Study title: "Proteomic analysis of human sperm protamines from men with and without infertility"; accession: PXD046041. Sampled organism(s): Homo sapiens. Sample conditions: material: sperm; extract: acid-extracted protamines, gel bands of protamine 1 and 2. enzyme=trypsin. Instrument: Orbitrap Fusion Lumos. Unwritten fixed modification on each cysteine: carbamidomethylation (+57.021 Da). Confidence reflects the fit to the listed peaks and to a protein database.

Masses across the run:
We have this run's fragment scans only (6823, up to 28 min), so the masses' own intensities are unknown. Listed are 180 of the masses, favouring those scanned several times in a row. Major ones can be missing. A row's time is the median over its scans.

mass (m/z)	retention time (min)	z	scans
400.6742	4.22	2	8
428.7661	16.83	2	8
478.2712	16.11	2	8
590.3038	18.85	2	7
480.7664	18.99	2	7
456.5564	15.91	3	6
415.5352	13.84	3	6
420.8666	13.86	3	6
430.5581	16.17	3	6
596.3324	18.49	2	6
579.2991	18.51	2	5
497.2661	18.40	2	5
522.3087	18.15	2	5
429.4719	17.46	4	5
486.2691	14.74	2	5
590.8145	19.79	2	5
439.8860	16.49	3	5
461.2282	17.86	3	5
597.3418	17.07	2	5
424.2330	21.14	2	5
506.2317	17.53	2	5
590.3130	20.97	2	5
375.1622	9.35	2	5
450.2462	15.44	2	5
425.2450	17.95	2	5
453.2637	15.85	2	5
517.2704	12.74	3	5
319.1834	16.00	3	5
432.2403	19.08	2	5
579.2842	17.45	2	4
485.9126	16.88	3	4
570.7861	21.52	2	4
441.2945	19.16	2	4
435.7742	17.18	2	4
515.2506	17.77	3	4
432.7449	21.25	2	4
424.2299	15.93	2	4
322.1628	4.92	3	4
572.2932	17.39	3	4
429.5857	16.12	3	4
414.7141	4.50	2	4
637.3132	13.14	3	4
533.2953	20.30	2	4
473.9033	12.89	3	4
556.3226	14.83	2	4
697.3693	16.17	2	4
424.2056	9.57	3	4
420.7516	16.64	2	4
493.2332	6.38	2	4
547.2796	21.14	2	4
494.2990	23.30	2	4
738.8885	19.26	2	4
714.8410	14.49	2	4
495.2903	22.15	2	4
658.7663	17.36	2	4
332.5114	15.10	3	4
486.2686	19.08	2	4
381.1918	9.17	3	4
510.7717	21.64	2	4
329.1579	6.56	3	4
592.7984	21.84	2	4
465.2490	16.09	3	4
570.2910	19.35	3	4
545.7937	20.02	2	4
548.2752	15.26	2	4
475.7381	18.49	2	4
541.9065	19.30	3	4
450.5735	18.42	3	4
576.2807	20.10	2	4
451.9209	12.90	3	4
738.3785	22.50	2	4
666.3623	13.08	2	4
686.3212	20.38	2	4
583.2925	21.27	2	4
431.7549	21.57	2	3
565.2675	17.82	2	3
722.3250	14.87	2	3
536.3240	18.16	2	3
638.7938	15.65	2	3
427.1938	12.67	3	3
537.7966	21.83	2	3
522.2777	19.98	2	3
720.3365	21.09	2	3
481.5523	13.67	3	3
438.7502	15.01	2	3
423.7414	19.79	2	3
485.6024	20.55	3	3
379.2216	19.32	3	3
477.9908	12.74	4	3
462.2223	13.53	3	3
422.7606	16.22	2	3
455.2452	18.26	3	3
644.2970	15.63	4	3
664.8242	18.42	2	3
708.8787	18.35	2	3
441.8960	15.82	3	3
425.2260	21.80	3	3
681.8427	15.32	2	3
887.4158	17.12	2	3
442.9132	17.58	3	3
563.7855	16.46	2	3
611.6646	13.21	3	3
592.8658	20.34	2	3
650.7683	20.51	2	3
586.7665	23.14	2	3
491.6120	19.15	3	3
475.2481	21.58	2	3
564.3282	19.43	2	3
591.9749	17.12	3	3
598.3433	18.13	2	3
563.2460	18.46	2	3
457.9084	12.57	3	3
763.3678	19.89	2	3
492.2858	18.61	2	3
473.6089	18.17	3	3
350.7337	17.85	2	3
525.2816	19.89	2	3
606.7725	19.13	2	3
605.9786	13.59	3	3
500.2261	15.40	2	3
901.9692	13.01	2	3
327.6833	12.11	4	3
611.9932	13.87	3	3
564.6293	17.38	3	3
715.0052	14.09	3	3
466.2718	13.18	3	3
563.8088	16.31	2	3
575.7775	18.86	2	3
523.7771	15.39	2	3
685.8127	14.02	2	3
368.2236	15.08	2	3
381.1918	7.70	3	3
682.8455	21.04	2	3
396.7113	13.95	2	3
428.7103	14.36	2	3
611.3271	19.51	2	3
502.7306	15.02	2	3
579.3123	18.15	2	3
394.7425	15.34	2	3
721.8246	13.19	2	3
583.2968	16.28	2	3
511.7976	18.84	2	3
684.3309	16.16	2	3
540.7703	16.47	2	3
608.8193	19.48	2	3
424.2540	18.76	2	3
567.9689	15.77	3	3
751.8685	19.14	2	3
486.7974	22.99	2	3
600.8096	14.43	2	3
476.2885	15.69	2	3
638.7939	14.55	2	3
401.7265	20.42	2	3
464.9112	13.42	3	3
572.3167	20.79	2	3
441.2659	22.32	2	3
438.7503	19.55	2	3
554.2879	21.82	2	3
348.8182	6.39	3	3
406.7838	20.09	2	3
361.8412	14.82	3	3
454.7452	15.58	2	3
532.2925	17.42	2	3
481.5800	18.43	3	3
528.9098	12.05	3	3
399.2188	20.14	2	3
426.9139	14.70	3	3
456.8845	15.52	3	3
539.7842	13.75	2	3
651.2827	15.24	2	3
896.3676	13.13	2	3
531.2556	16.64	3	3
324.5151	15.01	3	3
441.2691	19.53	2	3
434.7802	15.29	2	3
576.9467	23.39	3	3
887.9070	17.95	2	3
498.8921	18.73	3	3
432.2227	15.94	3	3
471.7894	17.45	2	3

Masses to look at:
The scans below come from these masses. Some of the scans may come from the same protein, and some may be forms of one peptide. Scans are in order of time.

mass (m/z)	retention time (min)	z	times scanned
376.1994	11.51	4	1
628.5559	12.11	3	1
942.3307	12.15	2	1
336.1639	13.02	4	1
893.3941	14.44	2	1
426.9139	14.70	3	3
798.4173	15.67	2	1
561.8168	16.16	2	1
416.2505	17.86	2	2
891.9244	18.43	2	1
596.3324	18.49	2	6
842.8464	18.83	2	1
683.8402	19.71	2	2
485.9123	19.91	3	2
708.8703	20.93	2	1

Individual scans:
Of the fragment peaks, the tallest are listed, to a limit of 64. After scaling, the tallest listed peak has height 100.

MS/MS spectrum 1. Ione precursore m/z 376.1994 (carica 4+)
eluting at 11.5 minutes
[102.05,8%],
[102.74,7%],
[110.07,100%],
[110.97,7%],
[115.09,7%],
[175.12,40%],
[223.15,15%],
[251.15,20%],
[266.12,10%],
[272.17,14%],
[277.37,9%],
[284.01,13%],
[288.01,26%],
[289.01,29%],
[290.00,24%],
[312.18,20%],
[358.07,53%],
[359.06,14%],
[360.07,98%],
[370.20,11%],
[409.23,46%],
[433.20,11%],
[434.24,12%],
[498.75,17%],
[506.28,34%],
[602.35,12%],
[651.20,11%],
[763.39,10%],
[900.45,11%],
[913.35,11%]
Explained peaks: 175.12 is y1+, 312.18 is y2+, 409.23 is y3+, 506.28 is y4+, 763.39 is y6+, 900.45 is y7+, 251.15 is b2+, 602.35 is b5+, 370.20 is b6++, 434.24 is b7++, 498.75 is b8++, 223.15 is a2+, 266.12 is int. HQ, 102.05 is imm E, 110.07 is imm H
Proposed peptide: HLITHHQEPPHR, 99%
Protein: Cilia- and flagella-associated protein 107 (CFAP107, Q8N1D5)

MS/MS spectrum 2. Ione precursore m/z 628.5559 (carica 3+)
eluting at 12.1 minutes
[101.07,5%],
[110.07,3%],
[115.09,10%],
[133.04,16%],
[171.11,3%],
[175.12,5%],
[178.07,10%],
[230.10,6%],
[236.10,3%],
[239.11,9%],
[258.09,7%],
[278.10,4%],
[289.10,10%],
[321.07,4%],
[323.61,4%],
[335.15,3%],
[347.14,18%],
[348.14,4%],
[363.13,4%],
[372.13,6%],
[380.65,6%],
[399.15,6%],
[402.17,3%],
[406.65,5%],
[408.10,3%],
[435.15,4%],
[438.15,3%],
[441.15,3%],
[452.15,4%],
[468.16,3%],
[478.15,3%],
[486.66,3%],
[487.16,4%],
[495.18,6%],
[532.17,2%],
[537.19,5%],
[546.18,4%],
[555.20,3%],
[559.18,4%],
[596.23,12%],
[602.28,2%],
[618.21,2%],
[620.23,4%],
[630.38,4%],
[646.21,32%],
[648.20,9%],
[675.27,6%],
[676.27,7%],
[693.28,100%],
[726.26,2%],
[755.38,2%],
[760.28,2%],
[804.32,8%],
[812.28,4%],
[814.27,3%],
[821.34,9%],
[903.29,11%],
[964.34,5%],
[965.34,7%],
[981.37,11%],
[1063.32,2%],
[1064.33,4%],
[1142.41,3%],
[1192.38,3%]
Explained peaks: 175.12 is y1+, 335.15 is y2+, 495.18 is y3+, 596.23 is y4+, 693.28 is y5+, 347.14 is y5++, 821.34 is y6+, 981.37 is y7+, 239.11 is b2+, 399.15 is b3+, 559.18 is b4+, 646.21 is b5+, 323.61 is b5++, 372.13 is b6++, 903.29 is b7+, 452.15 is b7++, 1063.32 is b8+, 532.17 is b8++, 478.15 is y3-NH3+, 675.27 is y5-H2O+, 676.27 is y5-NH3+, 804.32 is y6-NH3+, 402.17 is y6-H2O++, 964.34 is y7-NH3+, 814.27 is y12-H2O++, 363.13 is b6-H2O++, 618.21 is a5+, 230.10 is int. PC-CO, 258.09 is int. PC, 289.10 is int. CQ, 321.07 is int. CC, 408.10 is int. CCS, 546.18 is int. PCCQ, 101.07 is imm Q, 110.07 is imm H, 133.04 is imm C(cam)
Proposed peptide: THCCSPCCQPTCCR, 99%
Protein: Keratin-associated protein 9-3 (KRTAP9-3, Q9BYQ3) (or a close relative), a common contaminant

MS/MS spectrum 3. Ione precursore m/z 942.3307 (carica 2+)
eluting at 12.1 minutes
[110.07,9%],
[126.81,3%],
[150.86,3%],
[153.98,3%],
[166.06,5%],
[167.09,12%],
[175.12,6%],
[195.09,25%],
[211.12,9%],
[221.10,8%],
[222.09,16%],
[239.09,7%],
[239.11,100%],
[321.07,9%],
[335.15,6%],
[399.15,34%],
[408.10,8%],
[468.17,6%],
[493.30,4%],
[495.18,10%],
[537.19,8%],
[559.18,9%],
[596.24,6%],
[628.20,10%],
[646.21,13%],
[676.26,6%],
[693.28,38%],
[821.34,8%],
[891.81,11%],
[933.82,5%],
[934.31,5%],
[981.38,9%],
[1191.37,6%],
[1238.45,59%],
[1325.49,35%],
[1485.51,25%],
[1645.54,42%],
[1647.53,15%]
The same neutral mass as scan 2, at another charge and at about the same time. Recurring here: scan 2's b5+, y1+, y2+, y3+, y4+, y5+, y6+ and y7+.
Explained peaks: 175.12 is y1+, 335.15 is y2+, 495.18 is y3+, 596.24 is y4+, 693.28 is y5+, 821.34 is y6+, 981.38 is y7+, 1238.45 is y9+, 1325.49 is y10+, 1485.51 is y11+, 1645.54 is y12+, 891.81 is y13++, 239.11 is b2+, 399.15 is b3+, 559.18 is b4+, 646.21 is b5+, 1191.37 is b9+, 676.26 is y5-NH3+, 221.10 is b2-H2O+, 628.20 is b5-H2O+, 211.12 is a2+, 933.82 is precursor-NH3++, 321.07 is int. CC, 408.10 is int. CCS, 110.07 is imm H
Proposed peptide: THCCSPCCQPTCCR, 99%
Protein: Keratin-associated protein 9-3 (KRTAP9-3, Q9BYQ3) (or a close relative), a common contaminant

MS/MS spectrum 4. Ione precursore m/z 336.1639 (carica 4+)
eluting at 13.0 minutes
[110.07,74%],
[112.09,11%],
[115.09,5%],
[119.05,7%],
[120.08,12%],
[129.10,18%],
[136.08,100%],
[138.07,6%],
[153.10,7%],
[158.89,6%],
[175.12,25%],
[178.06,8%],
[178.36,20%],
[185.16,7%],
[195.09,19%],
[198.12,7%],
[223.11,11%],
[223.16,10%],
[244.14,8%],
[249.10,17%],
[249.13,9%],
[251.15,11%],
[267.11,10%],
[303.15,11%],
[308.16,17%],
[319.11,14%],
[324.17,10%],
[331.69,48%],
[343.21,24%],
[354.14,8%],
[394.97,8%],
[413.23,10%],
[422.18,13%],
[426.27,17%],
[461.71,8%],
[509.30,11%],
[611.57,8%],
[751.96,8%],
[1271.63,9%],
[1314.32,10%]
Explained peaks: 175.12 is y1+, 343.21 is y3+, 331.69 is y5++, 413.23 is y6++, 267.11 is b2+, 354.14 is b3+, 249.10 is b2-H2O+, 110.07 is imm H, 112.09 is imm R-NH3, 136.08 is imm Y
Proposed peptide: EHSYYYRPAR, 99%
Protein: Cilia- and flagella-associated protein 90 (CFAP90, A4QMS7)

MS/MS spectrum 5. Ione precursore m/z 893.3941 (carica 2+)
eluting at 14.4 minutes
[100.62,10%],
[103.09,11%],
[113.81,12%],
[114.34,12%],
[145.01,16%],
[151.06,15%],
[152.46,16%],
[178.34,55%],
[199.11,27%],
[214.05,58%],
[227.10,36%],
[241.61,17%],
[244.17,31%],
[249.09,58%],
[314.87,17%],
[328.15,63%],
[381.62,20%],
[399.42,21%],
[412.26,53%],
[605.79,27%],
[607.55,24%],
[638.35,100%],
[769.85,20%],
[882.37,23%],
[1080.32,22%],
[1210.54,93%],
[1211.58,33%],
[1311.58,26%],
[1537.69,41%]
Explained peaks: 244.17 is y2+, 412.26 is y4+, 638.35 is y6+, 1210.54 is y12+, 605.79 is y12++, 1537.69 is y15+, 249.09 is b2+, 199.11 is int. TP, 227.10 is int. PE, 328.15 is int. PET
Proposed peptide: TM[Oxidation]PETPTGDSDPQ[Deamidated]PAPK, 85%
Protein: Sperm protein associated with the nucleus on the X chromosome B1 (SPANXB1, Q9NS25)

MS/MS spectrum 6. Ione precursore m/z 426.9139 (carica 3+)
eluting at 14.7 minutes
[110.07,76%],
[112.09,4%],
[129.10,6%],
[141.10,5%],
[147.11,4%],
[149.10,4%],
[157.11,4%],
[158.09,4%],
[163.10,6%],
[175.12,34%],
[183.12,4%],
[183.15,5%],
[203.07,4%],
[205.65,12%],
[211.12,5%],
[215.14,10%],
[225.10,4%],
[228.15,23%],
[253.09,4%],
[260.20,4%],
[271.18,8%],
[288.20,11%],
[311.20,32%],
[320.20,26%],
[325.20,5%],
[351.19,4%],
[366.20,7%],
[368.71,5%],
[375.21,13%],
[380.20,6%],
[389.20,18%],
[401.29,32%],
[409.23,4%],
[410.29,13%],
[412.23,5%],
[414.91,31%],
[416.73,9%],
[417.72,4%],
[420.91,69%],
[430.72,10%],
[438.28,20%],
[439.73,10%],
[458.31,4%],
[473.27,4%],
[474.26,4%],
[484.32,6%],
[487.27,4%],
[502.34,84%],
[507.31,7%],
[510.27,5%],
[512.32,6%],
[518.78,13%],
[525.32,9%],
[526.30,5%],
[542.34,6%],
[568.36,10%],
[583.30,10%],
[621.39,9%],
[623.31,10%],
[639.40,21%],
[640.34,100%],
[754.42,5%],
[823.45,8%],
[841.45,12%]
Explained peaks: 175.12 is y1+, 288.20 is y2+, 401.29 is y3+, 502.34 is y4+, 639.40 is y5+, 320.20 is y5++, 754.42 is y6+, 841.45 is y7+, 526.30 is y9++, 228.15 is b2+, 325.20 is b3+, 163.10 is b3++, 438.28 is b4+, 525.32 is b5+, 640.34 is b6+, 389.20 is b7++, 439.73 is b8++, 157.11 is y1-H2O+, 158.09 is y1-NH3+, 271.18 is y2-NH3+, 484.32 is y4-H2O+, 621.39 is y5-H2O+, 311.20 is y5-H2O++, 368.71 is y6-H2O++, 823.45 is y7-H2O+, 412.23 is y7-H2O++, 211.12 is b2-NH3+, 507.31 is b5-H2O+, 623.31 is b6-NH3+, 380.20 is b7-H2O++, 430.72 is b8-H2O++, 487.27 is b9-H2O++, 410.29 is a4+, 420.91 is precursor-H2O+++, 203.07 is int. SD, 215.14 is int. TL, 225.10 is int. DH-CO, 253.09 is int. DH, 110.07 is imm H, 112.09 is imm R-NH3
Proposed peptide: RAPISDHTLLR, 99%
Protein: Transmembrane protein 89 (TMEM89, A2RUT3)

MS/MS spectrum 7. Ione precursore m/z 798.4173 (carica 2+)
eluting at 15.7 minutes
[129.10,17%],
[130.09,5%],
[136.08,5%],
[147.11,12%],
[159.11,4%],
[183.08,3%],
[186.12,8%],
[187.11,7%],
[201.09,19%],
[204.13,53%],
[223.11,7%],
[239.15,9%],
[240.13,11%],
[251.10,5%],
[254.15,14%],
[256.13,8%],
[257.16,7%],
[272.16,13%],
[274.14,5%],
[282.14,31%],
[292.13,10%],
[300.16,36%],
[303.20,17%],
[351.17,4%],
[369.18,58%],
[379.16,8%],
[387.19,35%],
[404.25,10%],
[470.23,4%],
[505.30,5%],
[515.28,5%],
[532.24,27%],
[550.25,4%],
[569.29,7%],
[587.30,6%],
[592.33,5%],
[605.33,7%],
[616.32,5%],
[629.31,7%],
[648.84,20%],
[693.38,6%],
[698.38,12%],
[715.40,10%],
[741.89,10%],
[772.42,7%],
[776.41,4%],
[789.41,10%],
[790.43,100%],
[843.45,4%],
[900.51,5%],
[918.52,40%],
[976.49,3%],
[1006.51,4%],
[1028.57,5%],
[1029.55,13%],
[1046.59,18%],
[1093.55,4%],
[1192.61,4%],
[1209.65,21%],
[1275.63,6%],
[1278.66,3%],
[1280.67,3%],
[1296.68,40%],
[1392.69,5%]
Explained peaks: 147.11 is y1+, 204.13 is y2+, 303.20 is y3+, 404.25 is y4+, 505.30 is y5+, 592.33 is y6+, 693.38 is y7+, 790.43 is y8+, 918.52 is y9+, 1046.59 is y10+, 1209.65 is y11+, 605.33 is y11++, 1296.68 is y12+, 648.84 is y12++, 698.38 is y13++, 741.89 is y14++, 201.09 is b2+, 300.16 is b3+, 387.19 is b4+, 550.25 is b5+, 129.10 is y1-H2O+, 130.09 is y1-NH3+, 186.12 is y2-H2O+, 187.11 is y2-NH3+, 772.42 is y8-H2O+, 1028.57 is y10-H2O+, 1029.55 is y10-NH3+, 515.28 is y10-NH3++, 183.08 is b2-H2O+, 282.14 is b3-H2O+, 369.18 is b4-H2O+, 532.24 is b5-H2O+, 1275.63 is b12-H2O+, 272.16 is a3+, 789.41 is precursor-H2O++, 223.11 is int. SY-CO, 251.10 is int. SY, 256.13 is int. SVS-H2O, 257.16 is int. QK, 274.14 is int. SVS, 292.13 is int. YQ, 379.16 is int. SYQ, 587.30 is int. PTSTTV, 136.08 is imm Y
Proposed peptide: [Acetyl]-ASVSYQKPTSTTVGK, 99%
Protein: Protein SPMIP2 (SPMIP2, Q96LM5)

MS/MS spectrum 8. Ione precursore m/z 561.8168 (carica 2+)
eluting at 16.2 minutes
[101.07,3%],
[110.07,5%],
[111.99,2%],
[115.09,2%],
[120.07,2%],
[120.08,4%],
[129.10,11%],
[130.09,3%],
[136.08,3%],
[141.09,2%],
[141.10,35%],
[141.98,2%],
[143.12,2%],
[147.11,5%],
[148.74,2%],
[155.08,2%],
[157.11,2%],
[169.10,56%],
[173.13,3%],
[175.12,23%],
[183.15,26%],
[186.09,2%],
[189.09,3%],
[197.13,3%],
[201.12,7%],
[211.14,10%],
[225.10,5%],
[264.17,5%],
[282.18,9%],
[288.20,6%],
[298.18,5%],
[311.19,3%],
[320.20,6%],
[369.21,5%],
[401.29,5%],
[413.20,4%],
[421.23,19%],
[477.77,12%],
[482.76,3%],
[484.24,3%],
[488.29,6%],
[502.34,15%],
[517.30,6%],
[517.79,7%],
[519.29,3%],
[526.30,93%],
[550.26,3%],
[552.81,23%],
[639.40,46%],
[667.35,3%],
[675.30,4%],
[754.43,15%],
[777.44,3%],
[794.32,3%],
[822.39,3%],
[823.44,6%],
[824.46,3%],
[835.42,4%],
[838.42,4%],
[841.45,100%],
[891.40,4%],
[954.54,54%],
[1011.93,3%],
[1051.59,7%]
Compared with scan 6, this peptide measures about 156.10 Da lighter. The peaks in common include that scan's y2+, y3+, y4+, y5+, y5++, y6+, y7+ and y9++. Moved by the same mass: that scan's b3+ to 169.10 (b2+ here), b4+ to 282.18 (b3+ here), b5+ to 369.21 (b4+ here), b6+ to 484.24 (b5+ here).
Explained peaks: 175.12 is y1+, 288.20 is y2+, 401.29 is y3+, 502.34 is y4+, 639.40 is y5+, 320.20 is y5++, 754.43 is y6+, 841.45 is y7+, 421.23 is y7++, 954.54 is y8+, 477.77 is y8++, 1051.59 is y9+, 526.30 is y9++, 169.10 is b2+, 282.18 is b3+, 369.21 is b4+, 484.24 is b5+, 835.42 is b8+, 157.11 is y1-H2O+, 311.19 is y5-H2O++, 823.44 is y7-H2O+, 517.30 is y9-H2O++, 517.79 is y9-NH3++, 264.17 is b3-H2O+, 141.10 is a2+, 552.81 is precursor-H2O++, 173.13 is int. IS-CO, 183.15 is int. PI-CO, 201.12 is int. IS, 211.14 is int. PI, 298.18 is int. PIS, 413.20 is int. PISD, 550.26 is int. PISDH, 110.07 is imm H
Proposed peptide: APISDHTLLR, 99%
Protein: Transmembrane protein 89 (TMEM89, A2RUT3)

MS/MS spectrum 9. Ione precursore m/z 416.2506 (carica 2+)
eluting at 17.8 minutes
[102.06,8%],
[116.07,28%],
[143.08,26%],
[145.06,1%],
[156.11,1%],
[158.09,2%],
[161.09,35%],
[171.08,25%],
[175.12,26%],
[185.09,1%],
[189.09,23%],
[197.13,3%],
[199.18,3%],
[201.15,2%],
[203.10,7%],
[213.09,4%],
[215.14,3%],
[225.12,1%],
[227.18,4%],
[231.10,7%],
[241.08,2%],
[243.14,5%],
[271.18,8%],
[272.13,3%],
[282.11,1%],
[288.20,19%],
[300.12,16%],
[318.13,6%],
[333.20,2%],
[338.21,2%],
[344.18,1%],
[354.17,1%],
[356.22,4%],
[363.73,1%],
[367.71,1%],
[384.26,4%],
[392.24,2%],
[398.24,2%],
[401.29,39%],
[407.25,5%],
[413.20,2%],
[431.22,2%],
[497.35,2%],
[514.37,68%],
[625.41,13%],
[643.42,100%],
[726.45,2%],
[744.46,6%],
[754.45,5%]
Explained peaks: -
Proposed peptide: none found

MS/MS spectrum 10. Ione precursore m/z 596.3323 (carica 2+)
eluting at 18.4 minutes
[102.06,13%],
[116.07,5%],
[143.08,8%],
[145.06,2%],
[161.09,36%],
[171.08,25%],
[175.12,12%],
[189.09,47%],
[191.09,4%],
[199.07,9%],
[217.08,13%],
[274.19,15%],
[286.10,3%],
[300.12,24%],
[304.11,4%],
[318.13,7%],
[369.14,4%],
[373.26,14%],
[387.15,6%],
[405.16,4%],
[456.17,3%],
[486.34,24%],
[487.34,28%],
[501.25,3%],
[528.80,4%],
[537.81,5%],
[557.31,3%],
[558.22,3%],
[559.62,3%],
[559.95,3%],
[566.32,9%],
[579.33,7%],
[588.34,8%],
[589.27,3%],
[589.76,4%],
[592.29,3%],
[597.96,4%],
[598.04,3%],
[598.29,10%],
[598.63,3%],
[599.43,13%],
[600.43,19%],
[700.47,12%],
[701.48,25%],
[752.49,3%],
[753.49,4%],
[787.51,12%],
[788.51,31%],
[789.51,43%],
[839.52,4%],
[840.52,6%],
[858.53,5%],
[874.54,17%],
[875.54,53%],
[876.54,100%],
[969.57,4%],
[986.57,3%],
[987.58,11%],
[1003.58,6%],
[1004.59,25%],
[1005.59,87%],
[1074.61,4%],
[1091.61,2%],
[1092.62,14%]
Explained peaks: 175.12 is y1+, 274.19 is y2+, 373.26 is y3+, 486.34 is y4+, 599.43 is y5+, 700.47 is y6+, 787.51 is y7+, 874.54 is y8+, 1003.58 is y9+, 189.09 is b2+, 318.13 is b3+, 405.16 is b4+, 171.08 is b2-H2O+, 300.12 is b3-H2O+, 387.15 is b4-H2O+, 161.09 is a2+, 286.10 is int. SES-H2O, 304.11 is int. SES, 102.06 is imm E
Proposed peptide: TSESSTILVVR, 99%
Protein: Sperm protein associated with the nucleus on the X chromosome B1 (SPANXB1, Q9NS25) (or a close relative)

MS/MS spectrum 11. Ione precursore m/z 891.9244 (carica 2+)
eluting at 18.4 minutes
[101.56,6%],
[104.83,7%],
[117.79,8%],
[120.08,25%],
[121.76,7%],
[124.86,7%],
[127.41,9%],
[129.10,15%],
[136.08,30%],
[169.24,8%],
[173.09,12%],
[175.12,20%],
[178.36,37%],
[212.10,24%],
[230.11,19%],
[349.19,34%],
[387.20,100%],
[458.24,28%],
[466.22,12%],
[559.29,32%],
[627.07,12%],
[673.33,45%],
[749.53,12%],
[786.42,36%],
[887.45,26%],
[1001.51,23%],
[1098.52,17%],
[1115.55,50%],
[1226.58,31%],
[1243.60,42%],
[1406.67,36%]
Explained peaks: 175.12 is y1+, 387.20 is y3+, 458.24 is y4+, 559.29 is y5+, 673.33 is y6+, 786.42 is y7+, 887.45 is y8+, 1001.51 is y9+, 1115.55 is y10+, 1243.60 is y11+, 1406.67 is y12+, 173.09 is b2+, 230.11 is b3+, 1098.52 is y10-NH3+, 1226.58 is y11-NH3+, 212.10 is b3-H2O+, 120.08 is imm F, 136.08 is imm Y
Proposed peptide: ATGFYQNNTLNTAPDR, 99%
Protein: Piercer of microtubule wall 2 protein (PIERCE2, H3BRN8)

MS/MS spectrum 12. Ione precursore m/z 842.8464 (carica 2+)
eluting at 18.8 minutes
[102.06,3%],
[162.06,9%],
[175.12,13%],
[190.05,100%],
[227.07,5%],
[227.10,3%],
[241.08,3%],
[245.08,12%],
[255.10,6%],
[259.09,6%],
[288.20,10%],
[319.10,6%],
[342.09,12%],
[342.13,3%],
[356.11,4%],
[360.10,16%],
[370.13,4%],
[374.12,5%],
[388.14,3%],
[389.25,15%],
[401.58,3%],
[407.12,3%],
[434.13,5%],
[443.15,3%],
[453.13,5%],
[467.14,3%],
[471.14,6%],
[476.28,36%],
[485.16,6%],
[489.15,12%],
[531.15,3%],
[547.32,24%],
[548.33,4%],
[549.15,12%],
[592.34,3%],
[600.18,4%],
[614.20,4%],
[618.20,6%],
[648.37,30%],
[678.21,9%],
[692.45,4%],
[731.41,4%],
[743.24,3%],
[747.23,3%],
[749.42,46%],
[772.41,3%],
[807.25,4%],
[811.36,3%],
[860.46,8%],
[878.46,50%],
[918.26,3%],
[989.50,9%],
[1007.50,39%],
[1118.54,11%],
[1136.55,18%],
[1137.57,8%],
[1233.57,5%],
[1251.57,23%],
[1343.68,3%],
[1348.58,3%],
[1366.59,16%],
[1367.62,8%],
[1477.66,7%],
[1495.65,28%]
Explained peaks: 175.12 is y1+, 288.20 is y2+, 389.25 is y3+, 476.28 is y4+, 547.32 is y5+, 648.37 is y6+, 749.42 is y7+, 878.46 is y8+, 1007.50 is y9+, 1136.55 is y10+, 1251.57 is y11+, 1366.59 is y12+, 1495.65 is y13+, 190.05 is b1+, 319.10 is b2+, 434.13 is b3+, 549.15 is b4+, 731.41 is y7-H2O+, 860.46 is y8-H2O+, 1118.54 is y10-H2O+, 1233.57 is y11-H2O+, 1348.58 is y12-H2O+, 255.10 is b2-CH4SO+, 614.20 is b5-CH4SO+, 743.24 is b6-CH4SO+, 162.06 is a1+, 227.07 is int. ED-H2O, 241.08 is int. EE-H2O, 245.08 is int. ED, 259.09 is int. EE, 342.09 is int. EDD-H2O, 356.11 is int. DEE-H2O, 360.10 is int. EDD, 374.12 is int. DEE, 388.14 is int. EEE, 489.15 is int. EDDE, 102.06 is imm E
Proposed peptide: [Acetyl]-M[Oxidation]EDDEEETTASTLR, 99%
Protein: Cilia- and flagella-associated protein 90 (CFAP90, A4QMS7)

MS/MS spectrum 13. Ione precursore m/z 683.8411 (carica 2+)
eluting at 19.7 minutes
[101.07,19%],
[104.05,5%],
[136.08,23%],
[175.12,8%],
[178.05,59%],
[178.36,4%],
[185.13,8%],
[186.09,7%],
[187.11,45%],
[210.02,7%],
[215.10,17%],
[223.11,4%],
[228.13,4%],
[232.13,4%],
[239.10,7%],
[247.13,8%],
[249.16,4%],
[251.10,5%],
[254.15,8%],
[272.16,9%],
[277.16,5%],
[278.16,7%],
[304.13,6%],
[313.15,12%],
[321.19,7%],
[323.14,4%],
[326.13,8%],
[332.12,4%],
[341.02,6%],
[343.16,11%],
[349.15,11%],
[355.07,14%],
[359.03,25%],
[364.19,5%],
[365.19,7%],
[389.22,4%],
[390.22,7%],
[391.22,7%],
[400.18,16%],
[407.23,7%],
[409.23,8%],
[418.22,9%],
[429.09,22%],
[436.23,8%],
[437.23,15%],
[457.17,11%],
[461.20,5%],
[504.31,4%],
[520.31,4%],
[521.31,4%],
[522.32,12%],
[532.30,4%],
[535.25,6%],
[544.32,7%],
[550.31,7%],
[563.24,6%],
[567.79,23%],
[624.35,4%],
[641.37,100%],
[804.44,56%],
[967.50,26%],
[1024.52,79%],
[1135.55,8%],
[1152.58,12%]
Explained peaks: 175.12 is y1+, 544.32 is y5+, 641.37 is y6+, 321.19 is y6++, 804.44 is y7+, 967.50 is y8+, 1024.52 is y9+, 1152.58 is y10+, 215.10 is b2+, 343.16 is b3+, 400.18 is b4+, 563.24 is b5+, 624.35 is y6-NH3+, 1135.55 is y10-NH3+, 326.13 is b3-NH3+, 187.11 is a2+, 535.25 is a5+, 185.13 is int. LA, 186.09 is int. QG, 228.13 is int. VQ, 349.15 is int. QGY, 101.07 is imm Q, 136.08 is imm Y
Proposed peptide: DVQGYYPGQLAR, 99%
Protein: Protein SPMIP3 (SPMIP3, Q5SVJ3)

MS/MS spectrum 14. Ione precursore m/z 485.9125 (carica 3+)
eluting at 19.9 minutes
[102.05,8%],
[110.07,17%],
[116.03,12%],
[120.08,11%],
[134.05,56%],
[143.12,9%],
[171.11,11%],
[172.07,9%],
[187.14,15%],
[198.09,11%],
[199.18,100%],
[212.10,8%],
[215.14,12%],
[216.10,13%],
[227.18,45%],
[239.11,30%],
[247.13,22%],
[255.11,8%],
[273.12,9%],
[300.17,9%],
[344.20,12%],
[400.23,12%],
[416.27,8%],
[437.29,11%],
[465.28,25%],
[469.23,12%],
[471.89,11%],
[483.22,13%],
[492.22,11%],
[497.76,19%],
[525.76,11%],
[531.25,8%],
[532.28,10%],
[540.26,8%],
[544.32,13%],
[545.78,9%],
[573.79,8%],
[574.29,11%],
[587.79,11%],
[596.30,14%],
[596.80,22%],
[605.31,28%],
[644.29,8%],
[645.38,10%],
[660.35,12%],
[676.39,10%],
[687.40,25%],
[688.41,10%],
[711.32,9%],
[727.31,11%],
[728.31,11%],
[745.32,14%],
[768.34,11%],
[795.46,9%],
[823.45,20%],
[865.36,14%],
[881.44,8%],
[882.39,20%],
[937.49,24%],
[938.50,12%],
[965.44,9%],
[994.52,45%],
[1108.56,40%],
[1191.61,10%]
Explained peaks: 134.05 is y1+, 247.13 is y2+, 227.18 is b2+, 465.28 is b4+, 676.39 is b6+, 823.45 is b7+, 937.49 is b8+, 994.52 is b9+, 497.76 is b9++, 1108.56 is b10+, 605.31 is b11++, 116.03 is y1-H2O+, 544.32 is b5-H2O+, 596.30 is b11-H2O++, 596.80 is b11-NH3++, 199.18 is a2+, 437.29 is a4+, 172.07 is int. NG, 187.14 is int. IT-CO, 198.09 is int. NT-H2O, 212.10 is int. PN, 215.14 is int. IT, 216.10 is int. NT, 239.11 is int. TH, 255.11 is int. GNT-H2O, 273.12 is int. GNT, 110.07 is imm H, 120.08 is imm F
Proposed peptide: IITHPNFNGNTLD, 99%
Protein: Trypsin (P00761, Sus scrofa), a common contaminant

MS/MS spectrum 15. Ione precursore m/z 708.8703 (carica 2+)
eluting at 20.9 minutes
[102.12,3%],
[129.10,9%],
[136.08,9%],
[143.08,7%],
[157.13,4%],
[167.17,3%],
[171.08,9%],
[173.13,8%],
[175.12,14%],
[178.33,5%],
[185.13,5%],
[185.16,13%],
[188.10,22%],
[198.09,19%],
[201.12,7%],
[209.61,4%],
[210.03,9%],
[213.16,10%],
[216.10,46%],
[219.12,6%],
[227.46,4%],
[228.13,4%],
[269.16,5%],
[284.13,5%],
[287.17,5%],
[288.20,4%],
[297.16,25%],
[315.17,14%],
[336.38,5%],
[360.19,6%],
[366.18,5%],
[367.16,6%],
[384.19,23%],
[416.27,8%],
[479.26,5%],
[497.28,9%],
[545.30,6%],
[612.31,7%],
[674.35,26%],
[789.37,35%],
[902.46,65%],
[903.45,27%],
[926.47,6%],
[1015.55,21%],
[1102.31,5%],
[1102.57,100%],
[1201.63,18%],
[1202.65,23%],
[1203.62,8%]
Explained peaks: 175.12 is y1+, 288.20 is y2+, 416.27 is y3+, 545.30 is y4+, 674.35 is y5+, 789.37 is y6+, 902.46 is y7+, 1015.55 is y8+, 1102.57 is y9+, 1201.63 is y10+, 216.10 is b2+, 315.17 is b3+, 198.09 is b2-H2O+, 297.16 is b3-H2O+, 384.19 is b4-H2O+, 497.28 is b5-H2O+, 188.10 is a2+, 287.17 is a3+, 173.13 is int. TV-CO, 201.12 is int. TV
Proposed peptide: NTVSIIDEEQLR, 99%
Protein: Cylicin-2 (CYLC2, Q14093)

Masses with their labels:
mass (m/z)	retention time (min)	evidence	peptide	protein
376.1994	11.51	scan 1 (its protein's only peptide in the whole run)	HLITHHQEPPHR	CFAP107 (rests on one peptide)
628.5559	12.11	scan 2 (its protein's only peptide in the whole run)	THCCSPCCQPTCCR	KRTAP9-3 (or a close relative), a contaminant (rests on one peptide)
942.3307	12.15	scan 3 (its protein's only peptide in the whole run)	THCCSPCCQPTCCR	KRTAP9-3 (or a close relative), a contaminant (rests on one peptide)
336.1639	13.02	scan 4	EHSYYYRPAR	CFAP90
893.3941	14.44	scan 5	TM[Oxidation]PETPTGDSDPQ[Deamidated]PAPK	SPANXB1
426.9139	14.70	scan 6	RAPISDHTLLR	TMEM89
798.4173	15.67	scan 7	[Acetyl]-ASVSYQKPTSTTVGK	SPMIP2
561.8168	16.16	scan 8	APISDHTLLR	TMEM89
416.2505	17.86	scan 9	unlabelled	-
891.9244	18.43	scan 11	ATGFYQNNTLNTAPDR	PIERCE2
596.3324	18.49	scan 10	TSESSTILVVR	SPANXB1 (or a close relative)
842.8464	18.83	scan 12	[Acetyl]-M[Oxidation]EDDEEETTASTLR	CFAP90
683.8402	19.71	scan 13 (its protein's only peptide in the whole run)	DVQGYYPGQLAR	SPMIP3 (rests on one peptide)
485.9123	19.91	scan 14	IITHPNFNGNTLD	Trypsin (P00761) of Sus scrofa, a contaminant
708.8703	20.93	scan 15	NTVSIIDEEQLR	CYLC2

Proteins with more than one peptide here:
- Scans 4 and 12: 2 peptides of Cilia- and flagella-associated protein 90 (CFAP90, A4QMS7). These scans cover residues 1-14 and 40-49 of its 147 residues.
- Scans 5 and 10: 2 peptides of Sperm protein associated with the nucleus on the X chromosome B1 (SPANXB1, Q9NS25). These scans cover residues 30-46 and 50-60 of its 103 residues. 1 of the peptides could also come from a close relative.
- Scans 6 and 8: 2 peptides of Transmembrane protein 89 (TMEM89, A2RUT3). These scans cover residues 113-123 of its 159 residues.